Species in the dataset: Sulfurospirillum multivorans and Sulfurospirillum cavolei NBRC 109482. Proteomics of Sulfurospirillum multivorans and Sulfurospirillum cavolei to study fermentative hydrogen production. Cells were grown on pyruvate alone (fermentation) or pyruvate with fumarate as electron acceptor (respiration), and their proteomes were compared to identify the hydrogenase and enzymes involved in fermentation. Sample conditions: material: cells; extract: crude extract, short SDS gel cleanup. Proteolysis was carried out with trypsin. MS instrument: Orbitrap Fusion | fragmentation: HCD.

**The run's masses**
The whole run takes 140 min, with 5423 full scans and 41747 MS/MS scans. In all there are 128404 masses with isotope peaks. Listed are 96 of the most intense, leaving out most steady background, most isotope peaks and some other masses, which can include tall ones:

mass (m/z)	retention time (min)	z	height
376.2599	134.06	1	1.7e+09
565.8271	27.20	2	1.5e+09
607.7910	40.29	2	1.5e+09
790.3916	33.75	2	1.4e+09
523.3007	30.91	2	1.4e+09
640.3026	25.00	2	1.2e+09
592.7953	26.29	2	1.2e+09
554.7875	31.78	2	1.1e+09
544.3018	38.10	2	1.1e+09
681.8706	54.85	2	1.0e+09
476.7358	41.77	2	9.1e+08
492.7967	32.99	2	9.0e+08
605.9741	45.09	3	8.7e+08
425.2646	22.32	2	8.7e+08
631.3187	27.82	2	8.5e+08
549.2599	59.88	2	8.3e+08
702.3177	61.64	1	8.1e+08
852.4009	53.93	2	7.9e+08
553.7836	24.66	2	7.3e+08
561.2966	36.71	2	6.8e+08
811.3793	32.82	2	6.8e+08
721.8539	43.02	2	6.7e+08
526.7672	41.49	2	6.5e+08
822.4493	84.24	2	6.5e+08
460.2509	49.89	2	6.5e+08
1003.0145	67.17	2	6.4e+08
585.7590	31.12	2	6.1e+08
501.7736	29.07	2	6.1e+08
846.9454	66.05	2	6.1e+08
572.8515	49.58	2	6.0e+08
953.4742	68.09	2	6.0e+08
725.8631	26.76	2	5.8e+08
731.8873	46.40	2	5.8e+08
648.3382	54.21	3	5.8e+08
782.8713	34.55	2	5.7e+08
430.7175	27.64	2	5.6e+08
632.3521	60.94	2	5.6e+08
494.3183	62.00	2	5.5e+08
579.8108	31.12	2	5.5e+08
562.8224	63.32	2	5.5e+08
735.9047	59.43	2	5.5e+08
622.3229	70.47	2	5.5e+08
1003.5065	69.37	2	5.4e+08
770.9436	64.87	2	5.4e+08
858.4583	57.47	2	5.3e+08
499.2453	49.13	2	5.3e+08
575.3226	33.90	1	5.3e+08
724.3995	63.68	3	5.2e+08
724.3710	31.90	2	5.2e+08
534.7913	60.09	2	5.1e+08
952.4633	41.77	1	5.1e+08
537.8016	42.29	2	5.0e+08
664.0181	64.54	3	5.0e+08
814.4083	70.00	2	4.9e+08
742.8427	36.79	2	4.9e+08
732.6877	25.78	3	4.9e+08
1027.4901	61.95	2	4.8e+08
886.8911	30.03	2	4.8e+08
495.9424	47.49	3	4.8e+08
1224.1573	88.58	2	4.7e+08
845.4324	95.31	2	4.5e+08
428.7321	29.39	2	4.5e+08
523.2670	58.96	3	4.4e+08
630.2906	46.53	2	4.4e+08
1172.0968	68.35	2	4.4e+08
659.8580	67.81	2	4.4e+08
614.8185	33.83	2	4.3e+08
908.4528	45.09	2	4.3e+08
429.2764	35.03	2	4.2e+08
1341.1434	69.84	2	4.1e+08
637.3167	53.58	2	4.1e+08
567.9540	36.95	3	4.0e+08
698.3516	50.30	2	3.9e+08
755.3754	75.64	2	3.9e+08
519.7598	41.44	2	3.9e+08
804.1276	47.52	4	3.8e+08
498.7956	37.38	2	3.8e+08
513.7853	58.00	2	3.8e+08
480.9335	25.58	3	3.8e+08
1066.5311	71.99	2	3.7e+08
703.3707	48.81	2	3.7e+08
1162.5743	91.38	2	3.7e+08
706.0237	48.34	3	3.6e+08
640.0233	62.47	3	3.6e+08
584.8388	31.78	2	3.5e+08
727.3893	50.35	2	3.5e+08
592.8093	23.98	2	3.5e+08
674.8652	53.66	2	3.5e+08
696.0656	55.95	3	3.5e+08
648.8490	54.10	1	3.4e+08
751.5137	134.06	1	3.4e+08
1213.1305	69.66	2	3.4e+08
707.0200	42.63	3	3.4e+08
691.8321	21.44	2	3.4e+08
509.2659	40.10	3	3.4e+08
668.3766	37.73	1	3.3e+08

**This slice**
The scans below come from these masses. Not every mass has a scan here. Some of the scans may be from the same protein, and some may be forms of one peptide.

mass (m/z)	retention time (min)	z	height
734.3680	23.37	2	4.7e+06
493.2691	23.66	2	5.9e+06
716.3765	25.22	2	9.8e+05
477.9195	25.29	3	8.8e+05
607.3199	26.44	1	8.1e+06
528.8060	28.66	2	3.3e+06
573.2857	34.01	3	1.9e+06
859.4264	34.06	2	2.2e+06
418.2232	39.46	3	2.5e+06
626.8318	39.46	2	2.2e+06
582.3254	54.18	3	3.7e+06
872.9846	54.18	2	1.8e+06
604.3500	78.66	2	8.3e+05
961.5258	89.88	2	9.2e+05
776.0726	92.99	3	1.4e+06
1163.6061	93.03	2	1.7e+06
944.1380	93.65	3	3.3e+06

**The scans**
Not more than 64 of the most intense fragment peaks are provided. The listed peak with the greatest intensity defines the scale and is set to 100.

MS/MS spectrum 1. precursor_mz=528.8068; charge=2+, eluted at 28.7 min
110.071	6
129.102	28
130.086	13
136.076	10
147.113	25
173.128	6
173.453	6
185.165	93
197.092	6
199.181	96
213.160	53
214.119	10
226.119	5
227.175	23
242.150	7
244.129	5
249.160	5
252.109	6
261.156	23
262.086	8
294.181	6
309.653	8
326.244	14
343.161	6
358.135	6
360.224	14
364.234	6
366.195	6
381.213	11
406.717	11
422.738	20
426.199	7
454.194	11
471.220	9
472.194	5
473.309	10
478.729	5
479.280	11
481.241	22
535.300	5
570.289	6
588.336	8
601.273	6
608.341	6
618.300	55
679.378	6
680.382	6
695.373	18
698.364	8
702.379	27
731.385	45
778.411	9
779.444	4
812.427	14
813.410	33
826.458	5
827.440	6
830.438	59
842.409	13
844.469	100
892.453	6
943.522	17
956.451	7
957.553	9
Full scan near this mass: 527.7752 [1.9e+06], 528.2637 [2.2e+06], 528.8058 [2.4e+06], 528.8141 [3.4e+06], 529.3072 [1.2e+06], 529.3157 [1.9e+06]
Marked peaks: 129.102 -> y1-H2O+, 130.086 -> y1-NH3+, 147.113 -> y1+, 199.181 -> a2+, 227.175 -> b2+, 244.129 -> y2-NH3+, 261.156 -> y2+, 343.161 -> int NDL, 358.135 -> int QND, 360.224 -> y3+, 406.717 -> y7-H2O++, 471.220 -> int IQND, 473.309 -> y4+, 588.336 -> y5+, 679.378 -> b6-H2O+, 702.379 -> y6+, 812.427 -> y7-H2O+, 813.410 -> y7-NH3+, 830.438 -> y7+, 943.522 -> y8+
Plausible peptides:
  IIQNDLVNK, high, 99%
Further peaks fit a co-eluting peptide: VILIHNGYK (2+, m/z 528.82): 213.160 -> b2+, 326.244 -> b3+, 481.241 -> y4+, 618.300 -> y5+, 731.385 -> y6+, 844.469 -> y7+, 957.553 -> y8+

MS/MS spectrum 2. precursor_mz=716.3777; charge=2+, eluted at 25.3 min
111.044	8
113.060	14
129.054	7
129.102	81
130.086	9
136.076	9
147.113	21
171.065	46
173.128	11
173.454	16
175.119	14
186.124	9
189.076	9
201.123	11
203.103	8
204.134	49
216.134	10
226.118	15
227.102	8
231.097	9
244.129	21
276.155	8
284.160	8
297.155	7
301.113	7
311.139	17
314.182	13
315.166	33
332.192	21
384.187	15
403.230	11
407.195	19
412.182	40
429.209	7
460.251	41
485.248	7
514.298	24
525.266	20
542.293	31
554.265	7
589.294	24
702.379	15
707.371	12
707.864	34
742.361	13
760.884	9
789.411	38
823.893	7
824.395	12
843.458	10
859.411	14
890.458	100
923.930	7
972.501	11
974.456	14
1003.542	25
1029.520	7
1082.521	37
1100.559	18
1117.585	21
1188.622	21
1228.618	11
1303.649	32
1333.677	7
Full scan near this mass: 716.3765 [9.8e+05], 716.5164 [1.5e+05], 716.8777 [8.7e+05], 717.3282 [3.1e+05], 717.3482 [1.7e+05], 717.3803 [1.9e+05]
Marked peaks: 129.102 -> y1-H2O+, 130.086 -> y1-NH3+, 147.113 -> y1+, 173.128 -> int SL-CO, 186.124 -> y2-H2O+, 201.123 -> int SL, 204.134 -> y2+, 216.134 -> a2+, 226.118 -> b2-H2O+, 227.102 -> b2-NH3+, 244.129 -> b2+, 297.155 -> b3-H2O+, 301.113 -> int DAN, 314.182 -> y3-H2O+, 315.166 -> b3+, 332.192 -> y3+, 403.230 -> y4+, 412.182 -> b4-NH3+, 429.209 -> b4+, 460.251 -> y5+, 514.298 -> a5+, 525.266 -> b5-NH3+, 542.293 -> b5+, 589.294 -> y6+, 702.379 -> y7+, 707.371 -> precursor-H2O++, 707.864 -> precursor-NH3++, 789.411 -> y8+, 843.458 -> b8+, 890.458 -> y9+, 972.501 -> b9+, 1003.542 -> y10+, 1029.520 -> b10+, 1100.559 -> b11+, 1117.585 -> y11+, 1188.622 -> y12+, 1228.618 -> b12+, 1303.649 -> y13+
Plausible peptides:
  KDANITSLEGAQGK, high, 99%

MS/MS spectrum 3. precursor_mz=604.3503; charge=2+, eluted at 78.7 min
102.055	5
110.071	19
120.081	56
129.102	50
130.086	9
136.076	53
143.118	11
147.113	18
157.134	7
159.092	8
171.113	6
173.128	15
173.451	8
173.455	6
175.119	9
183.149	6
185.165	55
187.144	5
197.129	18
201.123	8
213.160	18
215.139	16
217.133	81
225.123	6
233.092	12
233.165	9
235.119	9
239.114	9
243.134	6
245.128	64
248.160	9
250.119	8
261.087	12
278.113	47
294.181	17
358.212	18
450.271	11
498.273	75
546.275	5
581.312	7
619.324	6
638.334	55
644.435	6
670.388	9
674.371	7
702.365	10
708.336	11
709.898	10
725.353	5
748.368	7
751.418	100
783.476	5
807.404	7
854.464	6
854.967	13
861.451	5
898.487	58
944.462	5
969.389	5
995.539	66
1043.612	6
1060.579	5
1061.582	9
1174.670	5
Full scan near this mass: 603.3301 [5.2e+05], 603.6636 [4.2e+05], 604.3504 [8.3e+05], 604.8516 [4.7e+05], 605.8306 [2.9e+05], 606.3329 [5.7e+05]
Marked peaks: 120.081 -> Imm-F, 129.102 -> y1-H2O+, 130.086 -> y1-NH3+, 143.118 -> int LG-CO, 147.113 -> y1+, 171.113 -> int LG, 185.165 -> a2+, 197.129 -> int VP, 213.160 -> b2+, 217.133 -> int PF-CO, 245.128 -> int PF, 294.181 -> y2+, 358.212 -> int PFL, 450.271 -> y4+, 498.273 -> y9++, 546.275 -> int PFLGM, 581.312 -> y5+, 638.334 -> y6+, 751.418 -> y7+, 898.487 -> y8+, 995.539 -> y9+, 1061.582 -> b10+
Plausible peptides:
  LVPFLGMGVFK, high, 99%

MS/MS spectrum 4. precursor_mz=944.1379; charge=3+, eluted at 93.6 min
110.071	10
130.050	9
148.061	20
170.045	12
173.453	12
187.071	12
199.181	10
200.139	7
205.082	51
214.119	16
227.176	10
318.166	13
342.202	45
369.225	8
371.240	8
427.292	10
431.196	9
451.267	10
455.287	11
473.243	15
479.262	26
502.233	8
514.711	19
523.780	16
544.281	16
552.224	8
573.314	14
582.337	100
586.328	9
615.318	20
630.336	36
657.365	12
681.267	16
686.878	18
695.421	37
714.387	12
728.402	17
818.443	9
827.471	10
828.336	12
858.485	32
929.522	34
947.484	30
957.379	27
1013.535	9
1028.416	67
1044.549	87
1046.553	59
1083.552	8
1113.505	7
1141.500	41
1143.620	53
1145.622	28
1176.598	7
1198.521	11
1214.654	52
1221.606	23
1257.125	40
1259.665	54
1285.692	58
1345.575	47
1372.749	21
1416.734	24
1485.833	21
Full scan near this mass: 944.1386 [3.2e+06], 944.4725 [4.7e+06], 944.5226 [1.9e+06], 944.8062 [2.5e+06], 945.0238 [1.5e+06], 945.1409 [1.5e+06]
Marked peaks: 110.071 -> Imm-H, 130.050 -> y1-H2O+, 148.061 -> y1+, 187.071 -> y2-H2O+, 205.082 -> y2+, 318.166 -> y3+, 342.202 -> b3+, 451.267 -> a4+, 479.262 -> b4+, 523.780 -> b9++, 552.224 -> int PGMEH, 573.314 -> b10++, 630.336 -> b11++, 681.267 -> int PGMEHE, 686.878 -> b12++, 818.443 -> b7+, 947.484 -> b8+, 1046.553 -> b9+, 1083.552 -> b19++, 1145.622 -> b10+, 1221.606 -> b21++, 1257.125 -> b22++, 1259.665 -> b11+, 1345.575 -> y12+, 1372.749 -> b12+, 1485.833 -> b13+
Plausible peptides:
  IDIHPELEVVNILPGMEHEFEAIGE, high, 99%

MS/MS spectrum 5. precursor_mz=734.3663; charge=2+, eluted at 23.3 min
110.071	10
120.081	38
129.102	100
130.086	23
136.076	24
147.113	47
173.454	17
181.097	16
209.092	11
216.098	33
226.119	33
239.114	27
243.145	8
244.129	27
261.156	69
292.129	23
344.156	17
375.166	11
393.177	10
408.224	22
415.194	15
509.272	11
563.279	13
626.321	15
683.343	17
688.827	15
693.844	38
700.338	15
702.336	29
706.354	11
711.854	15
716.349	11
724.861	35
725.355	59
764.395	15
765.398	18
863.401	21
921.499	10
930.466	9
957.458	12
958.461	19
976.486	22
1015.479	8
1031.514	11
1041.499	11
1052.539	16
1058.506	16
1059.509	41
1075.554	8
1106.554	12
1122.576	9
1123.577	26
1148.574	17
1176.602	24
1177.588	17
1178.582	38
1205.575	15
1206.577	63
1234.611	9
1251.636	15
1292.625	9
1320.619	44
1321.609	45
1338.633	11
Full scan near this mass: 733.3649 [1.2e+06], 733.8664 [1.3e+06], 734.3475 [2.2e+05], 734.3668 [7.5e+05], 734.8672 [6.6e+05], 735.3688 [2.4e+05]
Marked peaks: 110.071 -> Imm-H, 129.102 -> y1-H2O+, 130.086 -> y1-NH3+, 136.076 -> Imm-Y, 147.113 -> y1+, 292.129 -> b2+, 375.166 -> b3-H2O+, 393.177 -> b3+, 563.279 -> y6+, 700.338 -> y7+, 725.355 -> precursor-H2O++, 863.401 -> y8+, 976.486 -> y9+, 1075.554 -> y10+, 1176.602 -> y11+, 1321.609 -> b12+
Plausible peptides:
  YQTVIYHSANSGK, high, 99%
Further peaks fit a co-eluting peptide: TNQAMRPSATFNK (2+, m/z 733.36): 216.098 -> b2+, 261.156 -> y2+, 344.156 -> b3+, 408.224 -> y3+, 415.194 -> b4+, 509.272 -> y4+, 702.336 -> b6+, 764.395 -> y7+, 957.458 -> b9+, 1058.506 -> b10+, 1122.576 -> y10+, 1205.575 -> b11+

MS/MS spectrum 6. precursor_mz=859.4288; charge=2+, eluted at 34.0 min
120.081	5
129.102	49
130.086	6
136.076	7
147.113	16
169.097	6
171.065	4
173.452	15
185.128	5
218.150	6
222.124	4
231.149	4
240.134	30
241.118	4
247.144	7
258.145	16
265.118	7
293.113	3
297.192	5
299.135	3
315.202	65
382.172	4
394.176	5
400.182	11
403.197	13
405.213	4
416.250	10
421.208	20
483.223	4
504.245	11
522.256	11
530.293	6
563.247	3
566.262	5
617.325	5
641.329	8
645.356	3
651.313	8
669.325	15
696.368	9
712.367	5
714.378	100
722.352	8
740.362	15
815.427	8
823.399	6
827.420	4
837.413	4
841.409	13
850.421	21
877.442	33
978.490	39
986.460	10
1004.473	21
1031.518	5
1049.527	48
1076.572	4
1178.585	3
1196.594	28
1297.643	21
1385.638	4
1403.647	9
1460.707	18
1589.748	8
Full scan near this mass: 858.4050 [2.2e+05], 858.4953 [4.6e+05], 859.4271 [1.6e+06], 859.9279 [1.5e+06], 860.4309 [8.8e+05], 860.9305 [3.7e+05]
Marked peaks: 120.081 -> Imm-F, 129.102 -> y1-H2O+, 130.086 -> y1-NH3+, 136.076 -> Imm-Y, 147.113 -> y1+, 169.097 -> int PA, 218.150 -> y2+, 240.134 -> b2-H2O+, 241.118 -> b2-NH3+, 258.145 -> b2+, 265.118 -> int YT, 293.113 -> int EY, 297.192 -> y3-H2O+, 299.135 -> int PSN, 315.202 -> y3+, 400.182 -> int PSNT, 403.197 -> b3-H2O+, 416.250 -> y4+, 421.208 -> b3+, 483.223 -> int YTFA, 504.245 -> b4-H2O+, 522.256 -> b4+, 530.293 -> y5+, 617.325 -> y6+, 641.329 -> a5+, 651.313 -> b5-H2O+, 669.325 -> b5+, 696.368 -> y7-H2O+, 712.367 -> a6+, 714.378 -> y7+, 722.352 -> b6-H2O+, 740.362 -> b6+, 823.399 -> b7-H2O+, 841.409 -> b7+, 850.421 -> precursor-H2O++, 877.442 -> y8+, 978.490 -> y9+, 986.460 -> b8-H2O+, 1004.473 -> b8+, 1031.518 -> y10-H2O+, 1049.527 -> y10+, 1178.585 -> y11-H2O+, 1196.594 -> y11+, 1297.643 -> y12+, 1385.638 -> b12-H2O+, 1403.647 -> b12+, 1460.707 -> y13+, 1589.748 -> y14+
Plausible peptides:
  KEYTFATYPSNTPAK, high, 99%

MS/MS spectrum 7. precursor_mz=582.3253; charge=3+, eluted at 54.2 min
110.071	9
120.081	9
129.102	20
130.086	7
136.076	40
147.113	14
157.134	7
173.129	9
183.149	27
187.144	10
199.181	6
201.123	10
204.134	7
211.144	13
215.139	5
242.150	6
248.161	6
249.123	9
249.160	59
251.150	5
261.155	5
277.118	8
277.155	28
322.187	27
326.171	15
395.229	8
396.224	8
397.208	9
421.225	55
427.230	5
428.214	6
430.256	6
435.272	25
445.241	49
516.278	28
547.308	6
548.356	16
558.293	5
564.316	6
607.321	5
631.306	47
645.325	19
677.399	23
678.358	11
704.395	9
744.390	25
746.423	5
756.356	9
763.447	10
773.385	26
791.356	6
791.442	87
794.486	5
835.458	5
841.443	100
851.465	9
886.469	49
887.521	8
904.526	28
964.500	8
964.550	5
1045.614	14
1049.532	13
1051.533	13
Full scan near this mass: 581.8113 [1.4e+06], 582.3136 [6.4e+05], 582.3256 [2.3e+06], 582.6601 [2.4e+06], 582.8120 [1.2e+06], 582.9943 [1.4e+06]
Marked peaks: 110.071 -> Imm-H, 129.102 -> y1-H2O+, 130.086 -> y1-NH3+, 147.113 -> y1+, 157.134 -> a2+, 183.149 -> int IP-CO, 211.144 -> int IP, 251.150 -> int HI, 261.155 -> y2+, 322.187 -> b3+, 326.171 -> int PLD, 396.224 -> b7++, 397.208 -> int PLDA, 421.225 -> y8++, 427.230 -> y4-H2O+, 428.214 -> y4-NH3+, 435.272 -> b4+, 445.241 -> y4+, 516.278 -> y5+, 548.356 -> b5+, 631.306 -> y6+, 677.399 -> b6+, 744.390 -> y7+, 763.447 -> a7+, 791.442 -> b7+, 841.443 -> y8+, 904.526 -> b8+
Plausible peptides:
  IAHILENIPLDAPSNK, high, 99%
Further peaks fit a co-eluting peptide: LYIQSYFTK (2+, m/z 581.81): 248.161 -> y2+, 277.155 -> b2+, 395.229 -> y3+, 558.293 -> y4+, 645.325 -> y5+, 773.385 -> y6+, 886.469 -> y7+, 1049.532 -> y8+

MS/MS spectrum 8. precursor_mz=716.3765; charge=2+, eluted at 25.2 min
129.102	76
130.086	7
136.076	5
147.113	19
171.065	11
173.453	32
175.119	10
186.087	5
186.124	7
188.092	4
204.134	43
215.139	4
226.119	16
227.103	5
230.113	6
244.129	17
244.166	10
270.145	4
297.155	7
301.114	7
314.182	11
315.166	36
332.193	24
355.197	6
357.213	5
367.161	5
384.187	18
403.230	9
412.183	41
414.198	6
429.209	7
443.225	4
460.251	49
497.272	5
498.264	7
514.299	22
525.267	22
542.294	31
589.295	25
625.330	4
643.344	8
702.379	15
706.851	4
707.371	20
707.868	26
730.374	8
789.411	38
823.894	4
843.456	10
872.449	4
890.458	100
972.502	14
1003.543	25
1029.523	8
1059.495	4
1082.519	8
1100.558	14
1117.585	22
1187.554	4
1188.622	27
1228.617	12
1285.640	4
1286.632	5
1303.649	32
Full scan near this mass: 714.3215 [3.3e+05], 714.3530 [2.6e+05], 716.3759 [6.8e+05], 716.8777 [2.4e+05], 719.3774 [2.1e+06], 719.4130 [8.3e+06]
Same precursor as scan 2 and at about the same time. The peaks in common include that scan's y6+, y7+, y8+, y9+, y10+, y11+, y12+ and y13+.
Marked peaks: 129.102 -> y1-H2O+, 130.086 -> y1-NH3+, 147.113 -> y1+, 186.087 -> int AN, 186.124 -> y2-H2O+, 204.134 -> y2+, 215.139 -> int IT, 226.119 -> b2-H2O+, 227.103 -> b2-NH3+, 244.129 -> b2+, 297.155 -> b3-H2O+, 301.114 -> int DAN, 314.182 -> y3-H2O+, 315.166 -> b3+, 332.193 -> y3+, 403.230 -> y4+, 412.183 -> b4-NH3+, 414.198 -> int DANI, 429.209 -> b4+, 443.225 -> y5-NH3+, 460.251 -> y5+, 514.299 -> a5+, 525.267 -> b5-NH3+, 542.294 -> b5+, 589.295 -> y6+, 625.330 -> b6-H2O+, 643.344 -> b6+, 702.379 -> y7+, 707.371 -> precursor-H2O++, 707.868 -> precursor-NH3++, 730.374 -> b7+, 789.411 -> y8+, 843.456 -> b8+, 872.449 -> y9-H2O+, 890.458 -> y9+, 972.502 -> b9+, 1003.543 -> y10+, 1029.523 -> b10+, 1100.558 -> b11+, 1117.585 -> y11+, 1188.622 -> y12+, 1228.617 -> b12+, 1285.640 -> b13+, 1286.632 -> y13-NH3+, 1303.649 -> y13+
Plausible peptides:
  KDANITSLEGAQGK, high, 99%

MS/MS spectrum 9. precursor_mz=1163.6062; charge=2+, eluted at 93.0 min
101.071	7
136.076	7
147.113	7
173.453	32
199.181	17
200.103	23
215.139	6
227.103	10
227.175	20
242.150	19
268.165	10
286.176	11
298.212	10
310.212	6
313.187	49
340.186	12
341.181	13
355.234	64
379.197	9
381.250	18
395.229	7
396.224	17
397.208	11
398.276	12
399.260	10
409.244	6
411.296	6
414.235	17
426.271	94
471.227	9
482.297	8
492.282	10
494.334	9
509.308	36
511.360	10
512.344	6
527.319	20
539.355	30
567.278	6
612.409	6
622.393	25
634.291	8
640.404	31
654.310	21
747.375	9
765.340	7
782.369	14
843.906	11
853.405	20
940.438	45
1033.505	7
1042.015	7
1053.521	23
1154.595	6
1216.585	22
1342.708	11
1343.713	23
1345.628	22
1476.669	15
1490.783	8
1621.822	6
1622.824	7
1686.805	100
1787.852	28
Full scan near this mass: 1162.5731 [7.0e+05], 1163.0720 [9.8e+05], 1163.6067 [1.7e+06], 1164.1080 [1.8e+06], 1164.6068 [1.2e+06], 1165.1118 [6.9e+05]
Marked peaks: 101.071 -> Imm-Q, 136.076 -> Imm-Y, 147.113 -> y1+, 199.181 -> a2+, 200.103 -> int QA, 215.139 -> int LT, 227.175 -> b2+, 242.150 -> int IQ, 268.165 -> int ALT-H2O, 286.176 -> int ALT, 313.187 -> int IQA, 355.234 -> b3+, 395.229 -> y3+, 398.276 -> a4+, 409.244 -> b4-NH3+, 414.235 -> int QALT, 426.271 -> b4+, 471.227 -> int PLME, 511.360 -> a5+, 539.355 -> b5+, 567.278 -> y5+, 612.409 -> a6+, 622.393 -> b6-H2O+, 634.291 -> int PLMEY, 640.404 -> b6+, 654.310 -> y6+, 747.375 -> int PLMEYL, 765.340 -> y7-NH3+, 782.369 -> y7+, 843.906 -> y15++, 853.405 -> y8+, 940.438 -> y9+, 1042.015 -> y19-NH3++, 1053.521 -> y10+, 1154.595 -> precursor-H2O++, 1216.585 -> y11+, 1345.628 -> y12+, 1476.669 -> y13+, 1686.805 -> y15+, 1787.852 -> y16+
Plausible peptides:
  IIQALTPLMEYLSAQSGDTFK, high, 99%

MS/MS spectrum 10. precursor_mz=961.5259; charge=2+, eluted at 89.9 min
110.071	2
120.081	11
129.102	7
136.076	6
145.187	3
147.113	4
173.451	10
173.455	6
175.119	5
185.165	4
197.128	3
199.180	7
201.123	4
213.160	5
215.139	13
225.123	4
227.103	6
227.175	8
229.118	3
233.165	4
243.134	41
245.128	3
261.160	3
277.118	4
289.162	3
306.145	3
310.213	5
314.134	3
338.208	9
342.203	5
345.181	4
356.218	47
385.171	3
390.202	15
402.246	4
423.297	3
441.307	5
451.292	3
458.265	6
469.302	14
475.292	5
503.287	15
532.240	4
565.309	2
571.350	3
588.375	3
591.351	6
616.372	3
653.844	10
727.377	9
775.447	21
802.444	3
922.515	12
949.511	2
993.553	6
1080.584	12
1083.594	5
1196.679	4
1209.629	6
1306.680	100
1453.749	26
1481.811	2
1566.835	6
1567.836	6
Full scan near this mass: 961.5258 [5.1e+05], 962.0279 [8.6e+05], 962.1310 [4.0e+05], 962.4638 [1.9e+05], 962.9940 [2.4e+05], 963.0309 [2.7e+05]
Marked peaks: 120.081 -> Imm-F, 136.076 -> Imm-Y, 175.119 -> y1+, 199.180 -> int LI-CO, 215.139 -> a2+, 225.123 -> b2-H2O+, 227.103 -> int PE, 227.175 -> int LI, 233.165 -> int IF-CO, 243.134 -> b2+, 245.128 -> int FP, 261.160 -> int IF, 289.162 -> y2+, 306.145 -> int SAF, 314.134 -> int PES, 338.208 -> b3-H2O+, 356.218 -> b3+, 385.171 -> int PESA, 402.246 -> y3+, 441.307 -> a4+, 451.292 -> b4-H2O+, 469.302 -> b4+, 532.240 -> int PESAF, 565.309 -> y4+, 588.375 -> a5+, 616.372 -> b5+, 653.844 -> y11++, 727.377 -> y12++, 775.447 -> y6+, 922.515 -> y7+, 993.553 -> y8+, 1080.584 -> y9+, 1209.629 -> y10+, 1306.680 -> y11+, 1453.749 -> y12+, 1566.835 -> y13+, 1567.836 -> y13+ iso1
Plausible peptides:
  ELIIFPESAFPLYLNR, high, 99%

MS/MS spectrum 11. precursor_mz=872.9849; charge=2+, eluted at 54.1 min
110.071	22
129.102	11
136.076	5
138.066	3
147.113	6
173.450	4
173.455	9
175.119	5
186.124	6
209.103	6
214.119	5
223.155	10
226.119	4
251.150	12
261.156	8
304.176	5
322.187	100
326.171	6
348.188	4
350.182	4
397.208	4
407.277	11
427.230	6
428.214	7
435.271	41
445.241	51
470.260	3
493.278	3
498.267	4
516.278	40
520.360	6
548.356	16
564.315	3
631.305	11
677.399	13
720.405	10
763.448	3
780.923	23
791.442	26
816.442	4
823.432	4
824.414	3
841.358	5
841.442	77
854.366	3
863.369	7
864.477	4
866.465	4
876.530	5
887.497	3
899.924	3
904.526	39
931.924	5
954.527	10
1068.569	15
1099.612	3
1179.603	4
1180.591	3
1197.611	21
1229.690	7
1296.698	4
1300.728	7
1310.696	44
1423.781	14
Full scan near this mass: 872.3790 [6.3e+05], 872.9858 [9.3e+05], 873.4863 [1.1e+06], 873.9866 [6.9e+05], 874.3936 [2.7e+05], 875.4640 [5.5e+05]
The same neutral mass as scan 7, at another charge and at about the same time. Shared peaks include scan 7's b7+, b8+, y1+, y2+, y4+, y5+, y6+ and y8+.
Marked peaks: 110.071 -> Imm-H, 129.102 -> y1-H2O+, 147.113 -> y1+, 209.103 -> int AH, 223.155 -> int HI-CO, 251.150 -> int HI, 261.156 -> y2+, 304.176 -> b3-H2O+, 322.187 -> b3+, 326.171 -> int PLD, 348.188 -> y3+, 397.208 -> int PLDA, 407.277 -> a4+, 427.230 -> y4-H2O+, 428.214 -> y4-NH3+, 435.271 -> b4+, 445.241 -> y4+, 470.260 -> int ILEN, 493.278 -> int HILE, 498.267 -> y5-H2O+, 516.278 -> y5+, 520.360 -> a5+, 548.356 -> b5+, 631.305 -> y6+, 677.399 -> b6+, 763.448 -> a7+, 780.923 -> y14++, 791.442 -> b7+, 816.442 -> y15++, 823.432 -> y8-H2O+, 824.414 -> y8-NH3+, 841.442 -> y8+, 864.477 -> precursor-NH3++, 876.530 -> a8+, 887.497 -> b8-NH3+, 904.526 -> b8+, 954.527 -> y9+, 1068.569 -> y10+, 1179.603 -> y11-H2O+, 1180.591 -> y11-NH3+, 1197.611 -> y11+, 1229.690 -> b11+, 1300.728 -> b12+, 1310.696 -> y12+, 1423.781 -> y13+
Plausible peptides:
  IAHILENIPLDAPSNK, high, 99%

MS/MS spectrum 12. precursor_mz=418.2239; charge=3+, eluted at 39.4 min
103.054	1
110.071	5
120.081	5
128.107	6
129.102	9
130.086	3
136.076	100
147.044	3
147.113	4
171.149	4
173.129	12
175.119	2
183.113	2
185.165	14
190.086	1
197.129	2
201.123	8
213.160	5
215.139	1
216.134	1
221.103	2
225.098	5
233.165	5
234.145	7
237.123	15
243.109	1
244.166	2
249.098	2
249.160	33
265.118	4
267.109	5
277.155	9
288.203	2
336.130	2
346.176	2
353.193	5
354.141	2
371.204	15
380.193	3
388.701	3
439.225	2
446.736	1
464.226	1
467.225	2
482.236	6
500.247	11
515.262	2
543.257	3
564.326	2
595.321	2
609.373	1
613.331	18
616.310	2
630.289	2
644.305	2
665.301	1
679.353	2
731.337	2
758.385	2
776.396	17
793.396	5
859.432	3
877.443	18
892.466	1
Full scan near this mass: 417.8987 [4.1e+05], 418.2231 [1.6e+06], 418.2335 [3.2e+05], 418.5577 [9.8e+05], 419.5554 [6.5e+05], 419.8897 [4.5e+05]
Marked peaks: 110.071 -> Imm-H, 129.102 -> y1-H2O+, 130.086 -> y1-NH3+, 136.076 -> Imm-Y, 147.113 -> y1+, 173.129 -> int VT-CO, 183.113 -> int VT-H2O, 185.165 -> int LV-CO, 201.123 -> int VT, 213.160 -> int LV, 216.134 -> y2-H2O+, 225.098 -> int HS, 234.145 -> y2+, 237.123 -> int TY-CO, 249.098 -> int EH-H2O, 249.160 -> a2+, 265.118 -> int TY, 267.109 -> int EH, 277.155 -> b2+, 336.130 -> int EHS-H2O, 353.193 -> y3-H2O+, 354.141 -> int EHS, 371.204 -> y3+, 380.193 -> int LEH, 388.701 -> y6++, 439.225 -> y7++, 467.225 -> int LEHS, 482.236 -> y4-H2O+, 500.247 -> y4+, 543.257 -> int YLEH, 595.321 -> y5-H2O+, 613.331 -> y5+, 758.385 -> y6-H2O+, 776.396 -> y6+, 859.432 -> y7-H2O+, 877.443 -> y7+
Plausible peptides:
  YLVTYLEHSK, high, 99%
Further peaks fit a co-eluting peptide: FIVVNDFNRK (3+, m/z 417.90): 564.326 -> y4+, 679.353 -> y5+, 793.396 -> y6+, 892.466 -> y7+

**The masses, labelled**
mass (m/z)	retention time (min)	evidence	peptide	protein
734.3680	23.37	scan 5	YQTVIYHSANSGK	Apolipoprotein N-acyltransferase (A0AA86AN93)
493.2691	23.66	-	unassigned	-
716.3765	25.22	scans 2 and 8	KDANITSLEGAQGK	Methyl-accepting chemotaxis protein (A0AA86AMH6)
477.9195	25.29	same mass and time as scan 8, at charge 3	KDANITSLEGAQGK	Methyl-accepting chemotaxis protein (A0AA86AMH6)
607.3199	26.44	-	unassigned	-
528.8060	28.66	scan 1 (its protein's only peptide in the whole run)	IIQNDLVNK	DUF6036 domain-containing protein (A0AA86DYJ3) (rests on one peptide)
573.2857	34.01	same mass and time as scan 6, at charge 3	KEYTFATYPSNTPAK	Methyl-accepting chemotaxis protein (A0AA86AMH6)
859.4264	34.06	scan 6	KEYTFATYPSNTPAK	Methyl-accepting chemotaxis protein (A0AA86AMH6)
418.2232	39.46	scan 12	YLVTYLEHSK	Methyl-accepting chemotaxis protein (A0AA86AMH6)
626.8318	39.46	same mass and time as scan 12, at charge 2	YLVTYLEHSK	Methyl-accepting chemotaxis protein (A0AA86AMH6)
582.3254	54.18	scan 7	IAHILENIPLDAPSNK	Methyl-accepting chemotaxis protein (A0AA86AMH6)
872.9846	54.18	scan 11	IAHILENIPLDAPSNK	Methyl-accepting chemotaxis protein (A0AA86AMH6)
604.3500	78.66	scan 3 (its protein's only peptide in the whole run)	LVPFLGMGVFK	SIR2-like domain-containing protein (A0AA86ALC5) (rests on one peptide)
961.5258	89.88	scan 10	ELIIFPESAFPLYLNR	Apolipoprotein N-acyltransferase (A0AA86AN93)
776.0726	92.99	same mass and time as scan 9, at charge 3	IIQALTPLMEYLSAQSGDTFK	Methyl-accepting chemotaxis protein (A0AA86AMH6)
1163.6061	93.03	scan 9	IIQALTPLMEYLSAQSGDTFK	Methyl-accepting chemotaxis protein (A0AA86AMH6)
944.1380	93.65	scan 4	IDIHPELEVVNILPGMEHEFEAIGE	NifU-like domain-containing protein (A0AA86E3K4)

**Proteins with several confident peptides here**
- Scans 2, 6, 7, 8, 9, 11 and 12: 5 peptides of Methyl-accepting chemotaxis protein (SMUL_2178, A0AA86AMH6). These scans cover residues 19-54, 95-104, 120-133 and 234-249 of its 286 residues.
- Scans 5 and 10: 2 peptides of Apolipoprotein N-acyltransferase (SMUL_2261, A0AA86AN93). These scans cover residues 233-248 and 392-404 of its 410 residues.